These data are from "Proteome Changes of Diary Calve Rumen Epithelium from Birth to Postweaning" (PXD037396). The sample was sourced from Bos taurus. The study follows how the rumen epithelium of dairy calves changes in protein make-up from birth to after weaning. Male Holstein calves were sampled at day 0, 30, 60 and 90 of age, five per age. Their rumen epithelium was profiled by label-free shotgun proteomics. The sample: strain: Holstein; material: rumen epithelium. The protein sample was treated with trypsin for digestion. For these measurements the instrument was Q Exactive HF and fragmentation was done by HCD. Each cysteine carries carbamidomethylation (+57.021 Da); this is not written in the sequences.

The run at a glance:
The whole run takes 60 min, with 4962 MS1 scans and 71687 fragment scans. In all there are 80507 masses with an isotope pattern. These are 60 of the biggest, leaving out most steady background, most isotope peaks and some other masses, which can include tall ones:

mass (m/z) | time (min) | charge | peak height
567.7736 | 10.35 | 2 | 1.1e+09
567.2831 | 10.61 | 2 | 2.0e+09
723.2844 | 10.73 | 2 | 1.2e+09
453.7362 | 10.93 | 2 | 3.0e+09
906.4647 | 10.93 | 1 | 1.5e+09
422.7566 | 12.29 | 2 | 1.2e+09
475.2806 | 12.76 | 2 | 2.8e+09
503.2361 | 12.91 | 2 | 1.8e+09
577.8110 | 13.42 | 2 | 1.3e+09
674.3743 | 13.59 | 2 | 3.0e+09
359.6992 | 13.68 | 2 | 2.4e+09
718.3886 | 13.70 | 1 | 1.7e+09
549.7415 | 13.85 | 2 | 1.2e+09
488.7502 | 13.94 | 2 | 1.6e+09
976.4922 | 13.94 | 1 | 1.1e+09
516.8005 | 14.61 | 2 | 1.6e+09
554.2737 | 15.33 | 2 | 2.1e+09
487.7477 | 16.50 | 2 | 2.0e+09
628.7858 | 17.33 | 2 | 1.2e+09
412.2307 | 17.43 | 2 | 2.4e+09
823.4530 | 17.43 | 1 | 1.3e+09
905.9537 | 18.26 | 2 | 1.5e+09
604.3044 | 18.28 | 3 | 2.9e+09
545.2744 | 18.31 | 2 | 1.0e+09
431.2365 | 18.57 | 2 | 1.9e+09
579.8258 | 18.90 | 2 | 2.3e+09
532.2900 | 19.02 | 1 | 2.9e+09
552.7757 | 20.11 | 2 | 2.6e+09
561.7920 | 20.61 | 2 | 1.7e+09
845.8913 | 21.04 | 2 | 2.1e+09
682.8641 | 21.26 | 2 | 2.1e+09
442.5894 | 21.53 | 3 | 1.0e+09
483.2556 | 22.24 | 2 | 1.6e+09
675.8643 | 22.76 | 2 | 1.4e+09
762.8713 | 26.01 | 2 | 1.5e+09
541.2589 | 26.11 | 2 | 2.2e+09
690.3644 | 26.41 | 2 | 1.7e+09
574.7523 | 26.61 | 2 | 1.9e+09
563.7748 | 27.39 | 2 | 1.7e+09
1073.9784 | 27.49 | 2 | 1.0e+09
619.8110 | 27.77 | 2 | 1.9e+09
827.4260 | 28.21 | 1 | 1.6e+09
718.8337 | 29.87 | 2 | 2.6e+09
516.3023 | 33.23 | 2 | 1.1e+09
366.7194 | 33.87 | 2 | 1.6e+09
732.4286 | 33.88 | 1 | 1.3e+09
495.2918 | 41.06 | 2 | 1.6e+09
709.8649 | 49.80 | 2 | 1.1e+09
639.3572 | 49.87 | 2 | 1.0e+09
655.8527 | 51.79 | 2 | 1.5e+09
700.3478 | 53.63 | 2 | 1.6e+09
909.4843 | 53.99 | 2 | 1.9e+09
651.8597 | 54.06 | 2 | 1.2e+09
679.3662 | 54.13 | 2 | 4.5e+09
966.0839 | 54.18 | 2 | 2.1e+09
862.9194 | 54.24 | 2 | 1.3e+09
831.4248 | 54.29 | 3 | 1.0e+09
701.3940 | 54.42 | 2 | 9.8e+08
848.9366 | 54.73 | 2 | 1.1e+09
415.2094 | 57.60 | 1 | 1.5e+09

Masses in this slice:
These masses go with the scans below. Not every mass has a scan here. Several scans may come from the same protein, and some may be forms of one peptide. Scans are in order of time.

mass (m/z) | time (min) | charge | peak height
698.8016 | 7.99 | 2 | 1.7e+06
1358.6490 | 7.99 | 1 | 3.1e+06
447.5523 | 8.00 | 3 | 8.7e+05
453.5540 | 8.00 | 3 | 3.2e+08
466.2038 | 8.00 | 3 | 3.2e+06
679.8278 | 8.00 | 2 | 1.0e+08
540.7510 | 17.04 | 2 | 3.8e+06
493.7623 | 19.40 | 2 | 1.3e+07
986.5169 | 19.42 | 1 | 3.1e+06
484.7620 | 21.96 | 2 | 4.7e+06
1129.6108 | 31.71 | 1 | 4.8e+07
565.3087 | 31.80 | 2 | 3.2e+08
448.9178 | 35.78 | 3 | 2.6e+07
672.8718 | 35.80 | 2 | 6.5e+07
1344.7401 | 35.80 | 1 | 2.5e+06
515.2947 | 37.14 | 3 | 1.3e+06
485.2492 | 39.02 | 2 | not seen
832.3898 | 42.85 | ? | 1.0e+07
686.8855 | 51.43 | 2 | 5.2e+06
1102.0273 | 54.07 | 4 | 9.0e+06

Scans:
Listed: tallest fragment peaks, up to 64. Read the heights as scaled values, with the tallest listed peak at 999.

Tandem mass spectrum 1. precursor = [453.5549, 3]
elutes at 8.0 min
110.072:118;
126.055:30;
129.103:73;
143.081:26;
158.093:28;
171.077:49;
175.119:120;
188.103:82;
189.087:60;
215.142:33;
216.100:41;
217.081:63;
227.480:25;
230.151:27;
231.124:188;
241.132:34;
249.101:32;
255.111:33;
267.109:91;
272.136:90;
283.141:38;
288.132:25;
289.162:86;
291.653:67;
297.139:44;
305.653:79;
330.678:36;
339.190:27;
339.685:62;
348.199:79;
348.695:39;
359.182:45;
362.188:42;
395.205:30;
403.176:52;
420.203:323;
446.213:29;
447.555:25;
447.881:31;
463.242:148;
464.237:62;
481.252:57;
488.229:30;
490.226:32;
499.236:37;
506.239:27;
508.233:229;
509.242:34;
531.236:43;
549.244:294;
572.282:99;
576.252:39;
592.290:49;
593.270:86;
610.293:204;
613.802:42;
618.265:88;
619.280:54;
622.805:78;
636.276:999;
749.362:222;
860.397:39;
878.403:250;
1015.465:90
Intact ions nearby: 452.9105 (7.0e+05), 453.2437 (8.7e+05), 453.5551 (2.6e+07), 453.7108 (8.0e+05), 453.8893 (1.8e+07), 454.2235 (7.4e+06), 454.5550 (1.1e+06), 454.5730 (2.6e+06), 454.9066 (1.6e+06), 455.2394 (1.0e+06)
Candidate: NTKHEISEMNR
Posterior probability: 0.99
Source protein: Keratin, type II cytoskeletal 5 (KRT5, Q5XQN5) (or a close relative)
Ion assignments: {"110.072": "H immonium", "158.093": "y1-NH3", "175.119": "y1", "188.103": "a2", "189.087": "internal SE-CO", "216.100": "b2", "217.081": "internal SE", "230.151": "internal TK", "241.132": "b4^2", "249.101": "internal HE-H2O", "267.109": "internal HE", "272.136": "y2-NH3", "289.162": "y2", "297.139": "b5-NH3^2", "305.653": "b5^2", "362.188": "b6^2", "395.205": "internal KHE", "403.176": "y3-NH3", "420.203": "y3", "447.555": "p-H2O^3", "447.881": "p-NH3^3", "463.242": "b4-H2O", "481.252": "b4", "499.236": "y8-H2O^2", "508.233": "y8^2", "531.236": "y4-H2O", "549.244": "y4", "572.282": "y9^2", "592.290": "b5-H2O", "593.270": "b5-NH3", "610.293": "b5", "613.802": "y10-H2O^2", "618.265": "y5-H2O", "622.805": "y10^2", "636.276": "y5", "749.362": "y6", "860.397": "y7-H2O", "878.403": "y7", "1015.465": "y8"}

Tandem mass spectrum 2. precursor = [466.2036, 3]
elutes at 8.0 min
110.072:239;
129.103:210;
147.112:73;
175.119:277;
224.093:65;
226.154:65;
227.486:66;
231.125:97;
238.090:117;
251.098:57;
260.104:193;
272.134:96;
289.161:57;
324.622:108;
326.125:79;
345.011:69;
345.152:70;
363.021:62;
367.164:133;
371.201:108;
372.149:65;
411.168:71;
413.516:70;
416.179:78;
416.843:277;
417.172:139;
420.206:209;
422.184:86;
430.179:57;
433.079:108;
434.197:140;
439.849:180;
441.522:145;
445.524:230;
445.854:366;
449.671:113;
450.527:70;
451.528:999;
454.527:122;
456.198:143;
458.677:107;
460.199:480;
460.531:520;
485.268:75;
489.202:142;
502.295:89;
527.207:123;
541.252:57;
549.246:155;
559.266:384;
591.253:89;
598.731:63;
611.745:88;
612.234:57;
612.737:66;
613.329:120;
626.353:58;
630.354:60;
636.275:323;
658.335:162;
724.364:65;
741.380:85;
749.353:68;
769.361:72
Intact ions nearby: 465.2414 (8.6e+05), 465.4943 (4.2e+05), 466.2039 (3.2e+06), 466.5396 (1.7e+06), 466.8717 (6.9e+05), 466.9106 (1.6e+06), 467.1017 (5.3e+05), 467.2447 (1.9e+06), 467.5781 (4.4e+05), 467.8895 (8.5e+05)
Compared with scan 1, the neutral mass is about 37.95 Da heavier. Recurring here: that scan's y1, y2, y3, y4, y5 and y6. Shifted by that mass, divided by the ion's charge: scan 1's b5^2 to 324.622, y8^2 to 527.207, y9^2 to 591.253.
Candidate: NTKHEISEMNR with a calcium ion in place of two protons (+37.947 Da); the site is not settled
Posterior probability: 0.90
Source protein: Keratin, type II cytoskeletal 5 (KRT5, Q5XQN5) (or a close relative)
Ion assignments: {"110.072": "H immonium", "175.119": "y1", "272.134": "y2-NH3", "289.161": "y2", "324.622": "b5^2", "420.206": "y3", "449.671": "y7-H2O^2", "458.677": "y7^2", "460.199": "p-H2O^3", "460.531": "p-NH3^3", "489.202": "b8^2", "527.207": "y8^2", "549.246": "y4", "591.253": "y9^2", "611.745": "b10^2", "636.275": "y5", "749.353": "y6"}

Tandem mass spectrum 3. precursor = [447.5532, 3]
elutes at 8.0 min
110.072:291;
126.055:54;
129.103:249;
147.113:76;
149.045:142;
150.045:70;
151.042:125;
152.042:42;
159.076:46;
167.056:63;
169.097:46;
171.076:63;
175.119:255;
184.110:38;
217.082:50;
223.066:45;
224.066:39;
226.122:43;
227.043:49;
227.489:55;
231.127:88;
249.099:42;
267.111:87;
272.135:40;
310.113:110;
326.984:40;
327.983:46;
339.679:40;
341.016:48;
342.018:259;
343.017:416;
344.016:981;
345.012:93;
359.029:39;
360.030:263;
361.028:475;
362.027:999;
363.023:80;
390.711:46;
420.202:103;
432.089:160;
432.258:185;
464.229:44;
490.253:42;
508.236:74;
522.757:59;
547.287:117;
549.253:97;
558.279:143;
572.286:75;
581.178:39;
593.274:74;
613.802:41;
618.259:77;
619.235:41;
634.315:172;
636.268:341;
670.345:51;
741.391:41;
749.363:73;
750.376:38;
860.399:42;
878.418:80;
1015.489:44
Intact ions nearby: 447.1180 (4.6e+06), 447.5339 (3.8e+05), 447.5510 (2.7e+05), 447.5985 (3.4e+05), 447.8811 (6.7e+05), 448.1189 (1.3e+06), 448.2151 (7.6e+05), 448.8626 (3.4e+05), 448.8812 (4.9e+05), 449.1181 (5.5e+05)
Against scan 1, the neutral mass is about 18.01 Da lighter. The peaks in common include that scan's y1, y3, y4, y6, y7, y8^2 and y9^2. Moved by the same mass, divided by the ion's charge: that scan's y10^2 to 613.802.
Candidate: NT[Dehydrated]KHEISEMNR
Posterior probability: 0.75
Source protein: Keratin, type II cytoskeletal 5 (KRT5, Q5XQN5) (or a close relative), if the peptide is right
Ion assignments: {"110.072": "H immonium", "175.119": "y1", "272.135": "y2-NH3", "420.202": "y3", "508.236": "y8^2", "549.253": "y4", "572.286": "y9^2", "613.802": "y10^2", "618.259": "y5-H2O", "749.363": "y6", "860.399": "y7-H2O", "878.418": "y7"}

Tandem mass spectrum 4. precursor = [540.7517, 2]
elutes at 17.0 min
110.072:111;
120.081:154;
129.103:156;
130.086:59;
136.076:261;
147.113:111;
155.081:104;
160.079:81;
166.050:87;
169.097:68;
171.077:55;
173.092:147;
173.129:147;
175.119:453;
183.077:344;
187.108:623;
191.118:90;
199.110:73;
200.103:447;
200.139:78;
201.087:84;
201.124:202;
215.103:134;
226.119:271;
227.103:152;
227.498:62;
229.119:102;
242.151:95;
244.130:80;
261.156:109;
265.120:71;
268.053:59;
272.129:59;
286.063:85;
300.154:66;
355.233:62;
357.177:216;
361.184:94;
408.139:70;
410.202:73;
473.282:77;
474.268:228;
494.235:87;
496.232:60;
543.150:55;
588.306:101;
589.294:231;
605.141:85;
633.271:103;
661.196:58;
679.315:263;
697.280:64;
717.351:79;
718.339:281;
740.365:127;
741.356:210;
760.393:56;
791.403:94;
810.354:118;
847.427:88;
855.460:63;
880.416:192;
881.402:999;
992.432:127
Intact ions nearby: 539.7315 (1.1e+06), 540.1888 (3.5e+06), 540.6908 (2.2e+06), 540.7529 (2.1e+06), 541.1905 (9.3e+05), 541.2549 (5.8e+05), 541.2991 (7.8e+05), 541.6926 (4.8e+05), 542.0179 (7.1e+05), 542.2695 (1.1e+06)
Candidate: AQYEDIAN[Deamidated]R
Posterior probability: 0.99
Source protein: Keratin, type II cytoskeletal 5 (KRT5, Q5XQN5) (or a close relative)
Ion assignments: {"136.076": "Y immonium", "175.119": "y1", "183.077": "b2-NH3", "200.103": "b2", "300.154": "internal DIA", "361.184": "y3", "408.139": "internal YED", "474.268": "y4", "496.232": "y8-H2O^2", "589.294": "y5", "718.339": "y6", "881.402": "y7", "992.432": "y8-NH3"}

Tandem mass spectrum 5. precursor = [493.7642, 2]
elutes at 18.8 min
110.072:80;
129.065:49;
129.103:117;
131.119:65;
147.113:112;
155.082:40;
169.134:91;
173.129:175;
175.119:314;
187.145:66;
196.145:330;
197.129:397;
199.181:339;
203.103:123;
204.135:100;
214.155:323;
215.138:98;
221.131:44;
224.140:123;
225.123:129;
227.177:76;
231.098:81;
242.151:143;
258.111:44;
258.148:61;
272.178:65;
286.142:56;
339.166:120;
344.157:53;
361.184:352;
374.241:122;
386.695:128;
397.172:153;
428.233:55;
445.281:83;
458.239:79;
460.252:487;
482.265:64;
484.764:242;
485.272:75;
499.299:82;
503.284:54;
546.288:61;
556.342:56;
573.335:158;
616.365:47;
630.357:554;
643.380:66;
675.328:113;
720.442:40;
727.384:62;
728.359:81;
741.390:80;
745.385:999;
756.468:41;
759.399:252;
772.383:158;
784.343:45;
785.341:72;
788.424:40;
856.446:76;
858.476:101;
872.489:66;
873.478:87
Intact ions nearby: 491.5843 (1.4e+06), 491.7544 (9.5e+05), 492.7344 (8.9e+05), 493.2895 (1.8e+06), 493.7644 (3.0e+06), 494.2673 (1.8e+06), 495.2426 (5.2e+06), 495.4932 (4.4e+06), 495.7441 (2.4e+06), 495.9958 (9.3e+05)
Candidate: QLDGIVGER
Posterior probability: 0.99
Source protein: Keratin, type II cytoskeletal 5 (KRT5, Q5XQN5) (or a close relative)
Ion assignments: {"175.119": "y1", "214.155": "a2", "224.140": "b2-H2O", "225.123": "b2-NH3", "242.151": "b2", "286.142": "internal LDG", "339.166": "b3-H2O", "344.157": "y3-NH3", "361.184": "y3", "397.172": "b4-NH3", "460.252": "y4", "484.764": "p-H2O^2", "573.335": "y5", "630.357": "y6", "728.359": "y7-NH3", "745.385": "y7", "858.476": "y8"}

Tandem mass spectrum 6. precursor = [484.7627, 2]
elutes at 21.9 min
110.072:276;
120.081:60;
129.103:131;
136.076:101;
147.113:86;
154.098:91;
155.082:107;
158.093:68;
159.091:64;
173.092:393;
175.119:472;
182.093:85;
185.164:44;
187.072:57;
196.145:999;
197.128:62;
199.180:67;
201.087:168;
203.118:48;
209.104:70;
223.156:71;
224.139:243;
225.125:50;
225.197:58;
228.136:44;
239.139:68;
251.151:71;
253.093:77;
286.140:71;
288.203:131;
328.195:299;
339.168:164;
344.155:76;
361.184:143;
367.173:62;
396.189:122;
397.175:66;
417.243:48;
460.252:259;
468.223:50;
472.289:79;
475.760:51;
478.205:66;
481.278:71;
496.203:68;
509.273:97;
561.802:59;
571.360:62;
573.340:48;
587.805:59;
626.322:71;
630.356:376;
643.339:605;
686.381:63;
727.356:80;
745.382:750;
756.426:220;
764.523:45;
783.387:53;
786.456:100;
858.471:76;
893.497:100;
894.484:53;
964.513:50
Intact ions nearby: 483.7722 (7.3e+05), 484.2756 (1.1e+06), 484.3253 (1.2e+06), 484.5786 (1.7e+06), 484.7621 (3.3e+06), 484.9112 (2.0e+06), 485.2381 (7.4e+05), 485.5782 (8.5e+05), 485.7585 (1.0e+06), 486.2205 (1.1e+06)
Candidate: unknown

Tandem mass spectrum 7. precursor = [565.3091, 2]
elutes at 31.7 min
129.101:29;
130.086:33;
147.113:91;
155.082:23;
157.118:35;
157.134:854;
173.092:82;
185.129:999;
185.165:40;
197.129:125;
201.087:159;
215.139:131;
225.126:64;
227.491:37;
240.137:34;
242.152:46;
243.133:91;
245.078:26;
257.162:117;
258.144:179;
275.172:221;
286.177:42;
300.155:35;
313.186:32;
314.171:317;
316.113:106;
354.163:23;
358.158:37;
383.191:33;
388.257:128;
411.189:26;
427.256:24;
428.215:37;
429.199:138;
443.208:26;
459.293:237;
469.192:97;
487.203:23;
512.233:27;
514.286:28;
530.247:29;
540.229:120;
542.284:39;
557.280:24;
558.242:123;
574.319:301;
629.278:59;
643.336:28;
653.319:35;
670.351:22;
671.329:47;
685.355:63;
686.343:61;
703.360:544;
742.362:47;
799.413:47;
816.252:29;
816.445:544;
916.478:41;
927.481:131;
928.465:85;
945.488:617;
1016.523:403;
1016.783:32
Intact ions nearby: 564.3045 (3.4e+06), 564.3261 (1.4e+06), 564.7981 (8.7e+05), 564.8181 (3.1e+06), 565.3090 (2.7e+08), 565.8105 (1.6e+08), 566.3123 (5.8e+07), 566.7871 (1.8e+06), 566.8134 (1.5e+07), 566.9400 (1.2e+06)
Candidate: LAELEDALQK
Posterior probability: 0.99
Source protein: Keratin, type II cytoskeletal 5 (KRT5, Q5XQN5) (or a close relative)
Ion assignments: {"129.101": "y1-H2O", "130.086": "y1-NH3", "147.113": "y1", "157.134": "a2", "173.092": "internal AE-CO", "185.129": "b2", "201.087": "internal AE", "215.139": "internal EL-CO", "242.152": "internal LQ", "243.133": "internal EL", "245.078": "internal ED", "257.162": "y2-H2O", "258.144": "y2-NH3", "275.172": "y2", "286.177": "a3", "300.155": "internal DAL", "313.186": "internal ALQ", "314.171": "b3", "316.113": "internal EDA", "358.158": "internal LED", "388.257": "y3", "427.256": "b4", "428.215": "internal DALQ", "429.199": "internal LEDA", "459.293": "y4", "487.203": "internal ELED", "574.319": "y5", "653.319": "b6-H2O", "671.329": "b6", "685.355": "y6-H2O", "686.343": "y6-NH3", "703.360": "y6", "742.362": "b7", "799.413": "y7-NH3", "816.445": "y7", "927.481": "y8-H2O", "928.465": "y8-NH3", "945.488": "y8", "1016.523": "y9"}

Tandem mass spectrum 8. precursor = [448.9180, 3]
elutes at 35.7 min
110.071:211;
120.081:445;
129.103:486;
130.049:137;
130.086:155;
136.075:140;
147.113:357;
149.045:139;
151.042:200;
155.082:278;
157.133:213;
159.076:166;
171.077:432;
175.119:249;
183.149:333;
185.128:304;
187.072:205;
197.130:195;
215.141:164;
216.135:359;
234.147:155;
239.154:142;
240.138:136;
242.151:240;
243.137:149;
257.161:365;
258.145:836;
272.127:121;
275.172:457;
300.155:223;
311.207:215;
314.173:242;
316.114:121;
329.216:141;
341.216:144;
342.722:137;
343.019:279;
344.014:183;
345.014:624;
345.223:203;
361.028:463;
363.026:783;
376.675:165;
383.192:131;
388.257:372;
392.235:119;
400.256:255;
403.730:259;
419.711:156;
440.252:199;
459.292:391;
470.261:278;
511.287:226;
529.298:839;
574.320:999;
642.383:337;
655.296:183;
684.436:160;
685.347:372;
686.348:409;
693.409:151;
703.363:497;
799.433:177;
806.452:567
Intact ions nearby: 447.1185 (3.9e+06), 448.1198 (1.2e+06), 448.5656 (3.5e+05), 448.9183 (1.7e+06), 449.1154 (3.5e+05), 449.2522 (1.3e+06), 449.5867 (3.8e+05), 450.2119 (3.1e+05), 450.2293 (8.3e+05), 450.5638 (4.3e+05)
Against scan 7, this peptide measures about 215.13 Da heavier. Recurring here: scan 7's y1, y2, y3, y4, y5 and y6. Shifted by that mass: scan 7's b2 to 400.256 (b4 here), b3 to 529.298 (b5 here), b4 to 642.383 (b6 here).
Candidate: SKLAELEDALQK
Posterior probability: 0.99
Source protein: Keratin, type II cytoskeletal 5 (KRT5, Q5XQN5) (or a close relative)
Ion assignments: {"129.103": "y1-H2O", "130.086": "y1-NH3", "147.113": "y1", "216.135": "b2", "257.161": "y2-H2O", "258.145": "y2-NH3", "275.172": "y2", "300.155": "internal DAL", "311.207": "b3-H2O", "314.173": "internal LAE", "316.114": "internal EDA", "329.216": "b3", "388.257": "y3", "400.256": "b4", "459.292": "y4", "511.287": "b5-H2O", "529.298": "b5", "574.320": "y5", "642.383": "b6", "685.347": "y6-H2O", "703.363": "y6"}

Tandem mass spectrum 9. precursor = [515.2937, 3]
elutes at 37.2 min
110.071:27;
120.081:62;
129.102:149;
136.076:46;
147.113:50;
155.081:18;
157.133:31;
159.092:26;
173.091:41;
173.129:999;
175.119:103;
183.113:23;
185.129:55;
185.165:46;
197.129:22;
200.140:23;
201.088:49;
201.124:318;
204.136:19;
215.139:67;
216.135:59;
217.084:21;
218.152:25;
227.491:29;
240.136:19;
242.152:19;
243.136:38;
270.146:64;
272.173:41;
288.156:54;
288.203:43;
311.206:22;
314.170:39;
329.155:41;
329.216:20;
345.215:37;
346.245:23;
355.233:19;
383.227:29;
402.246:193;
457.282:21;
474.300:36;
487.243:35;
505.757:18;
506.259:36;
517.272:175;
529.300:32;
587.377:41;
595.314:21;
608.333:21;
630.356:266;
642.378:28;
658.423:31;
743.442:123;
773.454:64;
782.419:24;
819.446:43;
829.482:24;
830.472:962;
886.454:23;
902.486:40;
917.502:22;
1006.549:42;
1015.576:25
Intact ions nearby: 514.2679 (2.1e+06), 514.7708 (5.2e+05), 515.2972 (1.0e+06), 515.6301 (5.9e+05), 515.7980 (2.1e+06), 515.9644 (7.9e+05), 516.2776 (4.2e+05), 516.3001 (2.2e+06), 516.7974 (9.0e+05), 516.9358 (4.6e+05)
Relative to scan 8, this peptide measures about 199.13 Da heavier. Recurring here: scan 8's b2, b3, b5, b6 and y1. Shifted by that mass: scan 8's y2 to 474.300 (y4 here), y3 to 587.377 (y5 here), y4 to 658.423 (y6 here), y5 to 773.454 (y7 here), y6 to 902.486 (y8 here).
Candidate: SKLAELEDALQKAK
Posterior probability: 0.99
Source protein: Keratin, type II cytoskeletal 5 (KRT5, Q5XQN5) (or a close relative)
Ion assignments: {"129.102": "y1-H2O", "147.113": "y1", "200.140": "y2-H2O", "201.124": "y2-NH3", "216.135": "b2", "218.152": "y2", "311.206": "b3-H2O", "329.216": "b3", "346.245": "y3", "383.227": "b4-NH3", "457.282": "y4-NH3", "474.300": "y4", "529.300": "b5", "587.377": "y5", "608.333": "y11^2", "642.378": "b6", "658.423": "y6", "773.454": "y7", "886.454": "b8", "902.486": "y8", "1015.576": "y9"}

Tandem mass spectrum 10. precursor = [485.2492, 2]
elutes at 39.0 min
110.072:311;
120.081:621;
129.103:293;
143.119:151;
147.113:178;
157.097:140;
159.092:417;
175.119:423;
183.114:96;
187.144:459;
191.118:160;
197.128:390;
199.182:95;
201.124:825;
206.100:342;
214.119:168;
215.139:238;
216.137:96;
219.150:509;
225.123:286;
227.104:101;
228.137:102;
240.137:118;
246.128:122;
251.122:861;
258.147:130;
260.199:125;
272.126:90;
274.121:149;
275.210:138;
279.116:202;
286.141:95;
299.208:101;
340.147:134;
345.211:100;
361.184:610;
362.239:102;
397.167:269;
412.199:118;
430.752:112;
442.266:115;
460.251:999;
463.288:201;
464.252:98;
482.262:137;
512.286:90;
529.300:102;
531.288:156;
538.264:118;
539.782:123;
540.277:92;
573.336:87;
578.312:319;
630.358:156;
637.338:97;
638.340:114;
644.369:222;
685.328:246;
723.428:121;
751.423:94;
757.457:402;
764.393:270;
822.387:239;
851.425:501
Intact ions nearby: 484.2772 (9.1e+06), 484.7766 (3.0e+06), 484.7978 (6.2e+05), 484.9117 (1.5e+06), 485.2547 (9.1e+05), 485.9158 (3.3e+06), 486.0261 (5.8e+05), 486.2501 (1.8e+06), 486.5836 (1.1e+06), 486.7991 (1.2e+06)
Compared with scan 5, the neutral mass is about 17.03 Da lighter. The peaks in common include that scan's y1, y3, y4, y5 and y6. Shifted by that mass: scan 5's b2 to 225.123.
Candidate: [Gln->pyro-Glu]-QLDGIVGER
Posterior probability: 0.90
Source protein: Keratin, type II cytoskeletal 5 (KRT5, Q5XQN5) (or a close relative)
Ion assignments: {"175.119": "y1", "197.128": "a2", "225.123": "b2", "286.141": "internal LDG", "340.147": "b3", "361.184": "y3", "460.251": "y4", "573.336": "y5", "630.358": "y6"}

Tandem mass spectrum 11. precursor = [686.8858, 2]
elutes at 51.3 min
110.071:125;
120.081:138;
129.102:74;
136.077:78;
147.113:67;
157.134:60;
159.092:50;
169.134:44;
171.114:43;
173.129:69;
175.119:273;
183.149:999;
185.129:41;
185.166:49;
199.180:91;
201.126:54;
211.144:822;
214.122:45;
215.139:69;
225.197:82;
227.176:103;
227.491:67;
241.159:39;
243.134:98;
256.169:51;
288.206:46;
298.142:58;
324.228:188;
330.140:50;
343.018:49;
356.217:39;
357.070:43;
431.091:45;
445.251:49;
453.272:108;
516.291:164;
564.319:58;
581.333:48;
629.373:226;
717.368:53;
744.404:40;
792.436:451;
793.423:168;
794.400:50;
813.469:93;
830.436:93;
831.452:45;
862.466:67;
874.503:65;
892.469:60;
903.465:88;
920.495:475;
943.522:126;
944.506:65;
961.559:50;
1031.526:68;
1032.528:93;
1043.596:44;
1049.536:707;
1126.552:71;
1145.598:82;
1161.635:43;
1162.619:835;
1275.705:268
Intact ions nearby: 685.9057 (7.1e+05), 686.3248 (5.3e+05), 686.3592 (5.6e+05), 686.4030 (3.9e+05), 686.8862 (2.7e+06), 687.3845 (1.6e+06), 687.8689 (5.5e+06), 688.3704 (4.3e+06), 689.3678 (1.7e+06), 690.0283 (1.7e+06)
Candidate: PLLEQYINNLR
Posterior probability: 0.99
Source protein: Keratin, type II cytoskeletal 5 (KRT5, Q5XQN5) (or a close relative)
Ion assignments: {"136.077": "Y immonium", "175.119": "y1", "183.149": "a2", "199.180": "internal LL-CO", "211.144": "b2", "215.139": "internal LE-CO", "227.176": "internal LL", "243.134": "internal LE", "288.206": "y2", "324.228": "b3", "356.217": "internal LLE", "453.272": "b4", "516.291": "y4", "581.333": "b5", "629.373": "y5", "792.436": "y6", "903.465": "y7-NH3", "920.495": "y7", "1031.526": "y8-H2O", "1049.536": "y8", "1145.598": "y9-NH3", "1162.619": "y9", "1275.705": "y10"}

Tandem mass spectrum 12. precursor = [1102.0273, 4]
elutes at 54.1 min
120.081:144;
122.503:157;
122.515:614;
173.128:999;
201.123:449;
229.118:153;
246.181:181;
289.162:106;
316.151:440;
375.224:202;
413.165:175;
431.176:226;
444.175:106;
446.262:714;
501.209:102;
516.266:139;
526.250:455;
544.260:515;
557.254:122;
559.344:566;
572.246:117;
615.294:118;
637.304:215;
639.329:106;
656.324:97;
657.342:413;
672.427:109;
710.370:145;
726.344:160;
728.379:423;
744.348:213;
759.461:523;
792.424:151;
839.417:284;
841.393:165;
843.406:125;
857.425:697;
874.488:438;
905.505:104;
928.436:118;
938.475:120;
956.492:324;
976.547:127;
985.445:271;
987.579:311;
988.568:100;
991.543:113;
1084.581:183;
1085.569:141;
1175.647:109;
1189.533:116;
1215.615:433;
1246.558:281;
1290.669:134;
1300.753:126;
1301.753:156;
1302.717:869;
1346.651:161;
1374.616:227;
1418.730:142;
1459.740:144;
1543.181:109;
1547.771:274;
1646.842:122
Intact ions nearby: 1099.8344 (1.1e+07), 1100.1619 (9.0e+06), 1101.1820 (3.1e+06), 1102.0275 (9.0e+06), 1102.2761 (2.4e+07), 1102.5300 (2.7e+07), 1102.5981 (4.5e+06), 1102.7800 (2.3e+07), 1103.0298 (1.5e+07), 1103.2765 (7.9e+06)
Candidate: MFFDAELSQMQTHVSDTSVVLSM[Oxidation]DNNRSLDLDSIIAEVK picked at isotope +3
Posterior probability: 0.30
Other contenders: MFFDAELSQM[Oxidation]QTHVSDTSVVLSMDNNRSLDLDSIIAEVK picked at isotope +3 0.15; MFFDAELSQMQTHVSDTSVVLSM[Oxidation]DN[Deamidated]NRSLDLDSIIAEVK picked at isotope +2 0.10; MFFDAELSQMQTHVSDTSVVLSM[Oxidation]DNN[Deamidated]RSLDLDSIIAEVK picked at isotope +2 0.10
Source protein: Keratin, type II cytoskeletal 5 (KRT5, Q5XQN5) (or a close relative), if the peptide is right
Ion assignments, assuming the first: {"120.081": "F immonium", "246.181": "y2", "316.151": "internal SLD", "375.224": "y3", "431.176": "internal DLDS", "446.262": "y4", "559.344": "y5", "672.427": "y6", "759.461": "y7", "874.488": "y8", "987.579": "y9", "1084.581": "y10-H2O", "1085.569": "y10-NH3", "1302.717": "y12"}

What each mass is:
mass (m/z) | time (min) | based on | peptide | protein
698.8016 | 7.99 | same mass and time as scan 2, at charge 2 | NTKHEISEMNR plus a calcium ion in place of two protons (+37.947 Da), site not determined | KRT5 (or a close relative)
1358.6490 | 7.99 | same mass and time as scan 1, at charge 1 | NTKHEISEMNR | KRT5 (or a close relative)
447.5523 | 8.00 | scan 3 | NT[Dehydrated]KHEISEMNR (uncertain) | KRT5 (or a close relative), if the peptide is right
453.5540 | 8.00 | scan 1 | NTKHEISEMNR | KRT5 (or a close relative)
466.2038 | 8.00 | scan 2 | NTKHEISEMNR and a calcium ion in place of two protons (+37.947 Da), position not fixed by the fragments | KRT5 (or a close relative)
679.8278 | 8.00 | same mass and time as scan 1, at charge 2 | NTKHEISEMNR | KRT5 (or a close relative)
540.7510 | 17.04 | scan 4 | AQYEDIAN[Deamidated]R | KRT5 (or a close relative)
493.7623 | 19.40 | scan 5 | QLDGIVGER | KRT5 (or a close relative)
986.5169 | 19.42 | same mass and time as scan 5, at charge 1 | QLDGIVGER | KRT5 (or a close relative)
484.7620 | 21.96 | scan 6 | not assigned | -
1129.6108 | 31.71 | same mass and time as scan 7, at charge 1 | LAELEDALQK | KRT5 (or a close relative)
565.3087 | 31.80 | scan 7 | LAELEDALQK | KRT5 (or a close relative)
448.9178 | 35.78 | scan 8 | SKLAELEDALQK | KRT5 (or a close relative)
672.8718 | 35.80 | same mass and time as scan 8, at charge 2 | SKLAELEDALQK | KRT5 (or a close relative)
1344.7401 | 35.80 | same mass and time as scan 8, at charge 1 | SKLAELEDALQK | KRT5 (or a close relative)
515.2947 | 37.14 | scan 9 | SKLAELEDALQKAK | KRT5 (or a close relative)
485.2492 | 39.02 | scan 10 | [Gln->pyro-Glu]-QLDGIVGER | KRT5 (or a close relative)
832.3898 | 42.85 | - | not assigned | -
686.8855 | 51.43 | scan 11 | PLLEQYINNLR | KRT5 (or a close relative)
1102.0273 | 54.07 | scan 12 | MFFDAELSQMQTHVSDTSVVLSM[Oxidation]DNNRSLDLDSIIAEVK picked at isotope +3 (only a guess) | KRT5 (or a close relative), if the peptide is right

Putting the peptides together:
- Scans 1, 2, 4, 5, 7, 8, 9, 10 and 11: 7 peptides of Keratin, type II cytoskeletal 5 (KRT5, Q5XQN5). These scans cover residues 218-228, 230-238, 345-353, 382-392 and 431-444 of its 601 residues. Scans 3 and 12 may belong here too.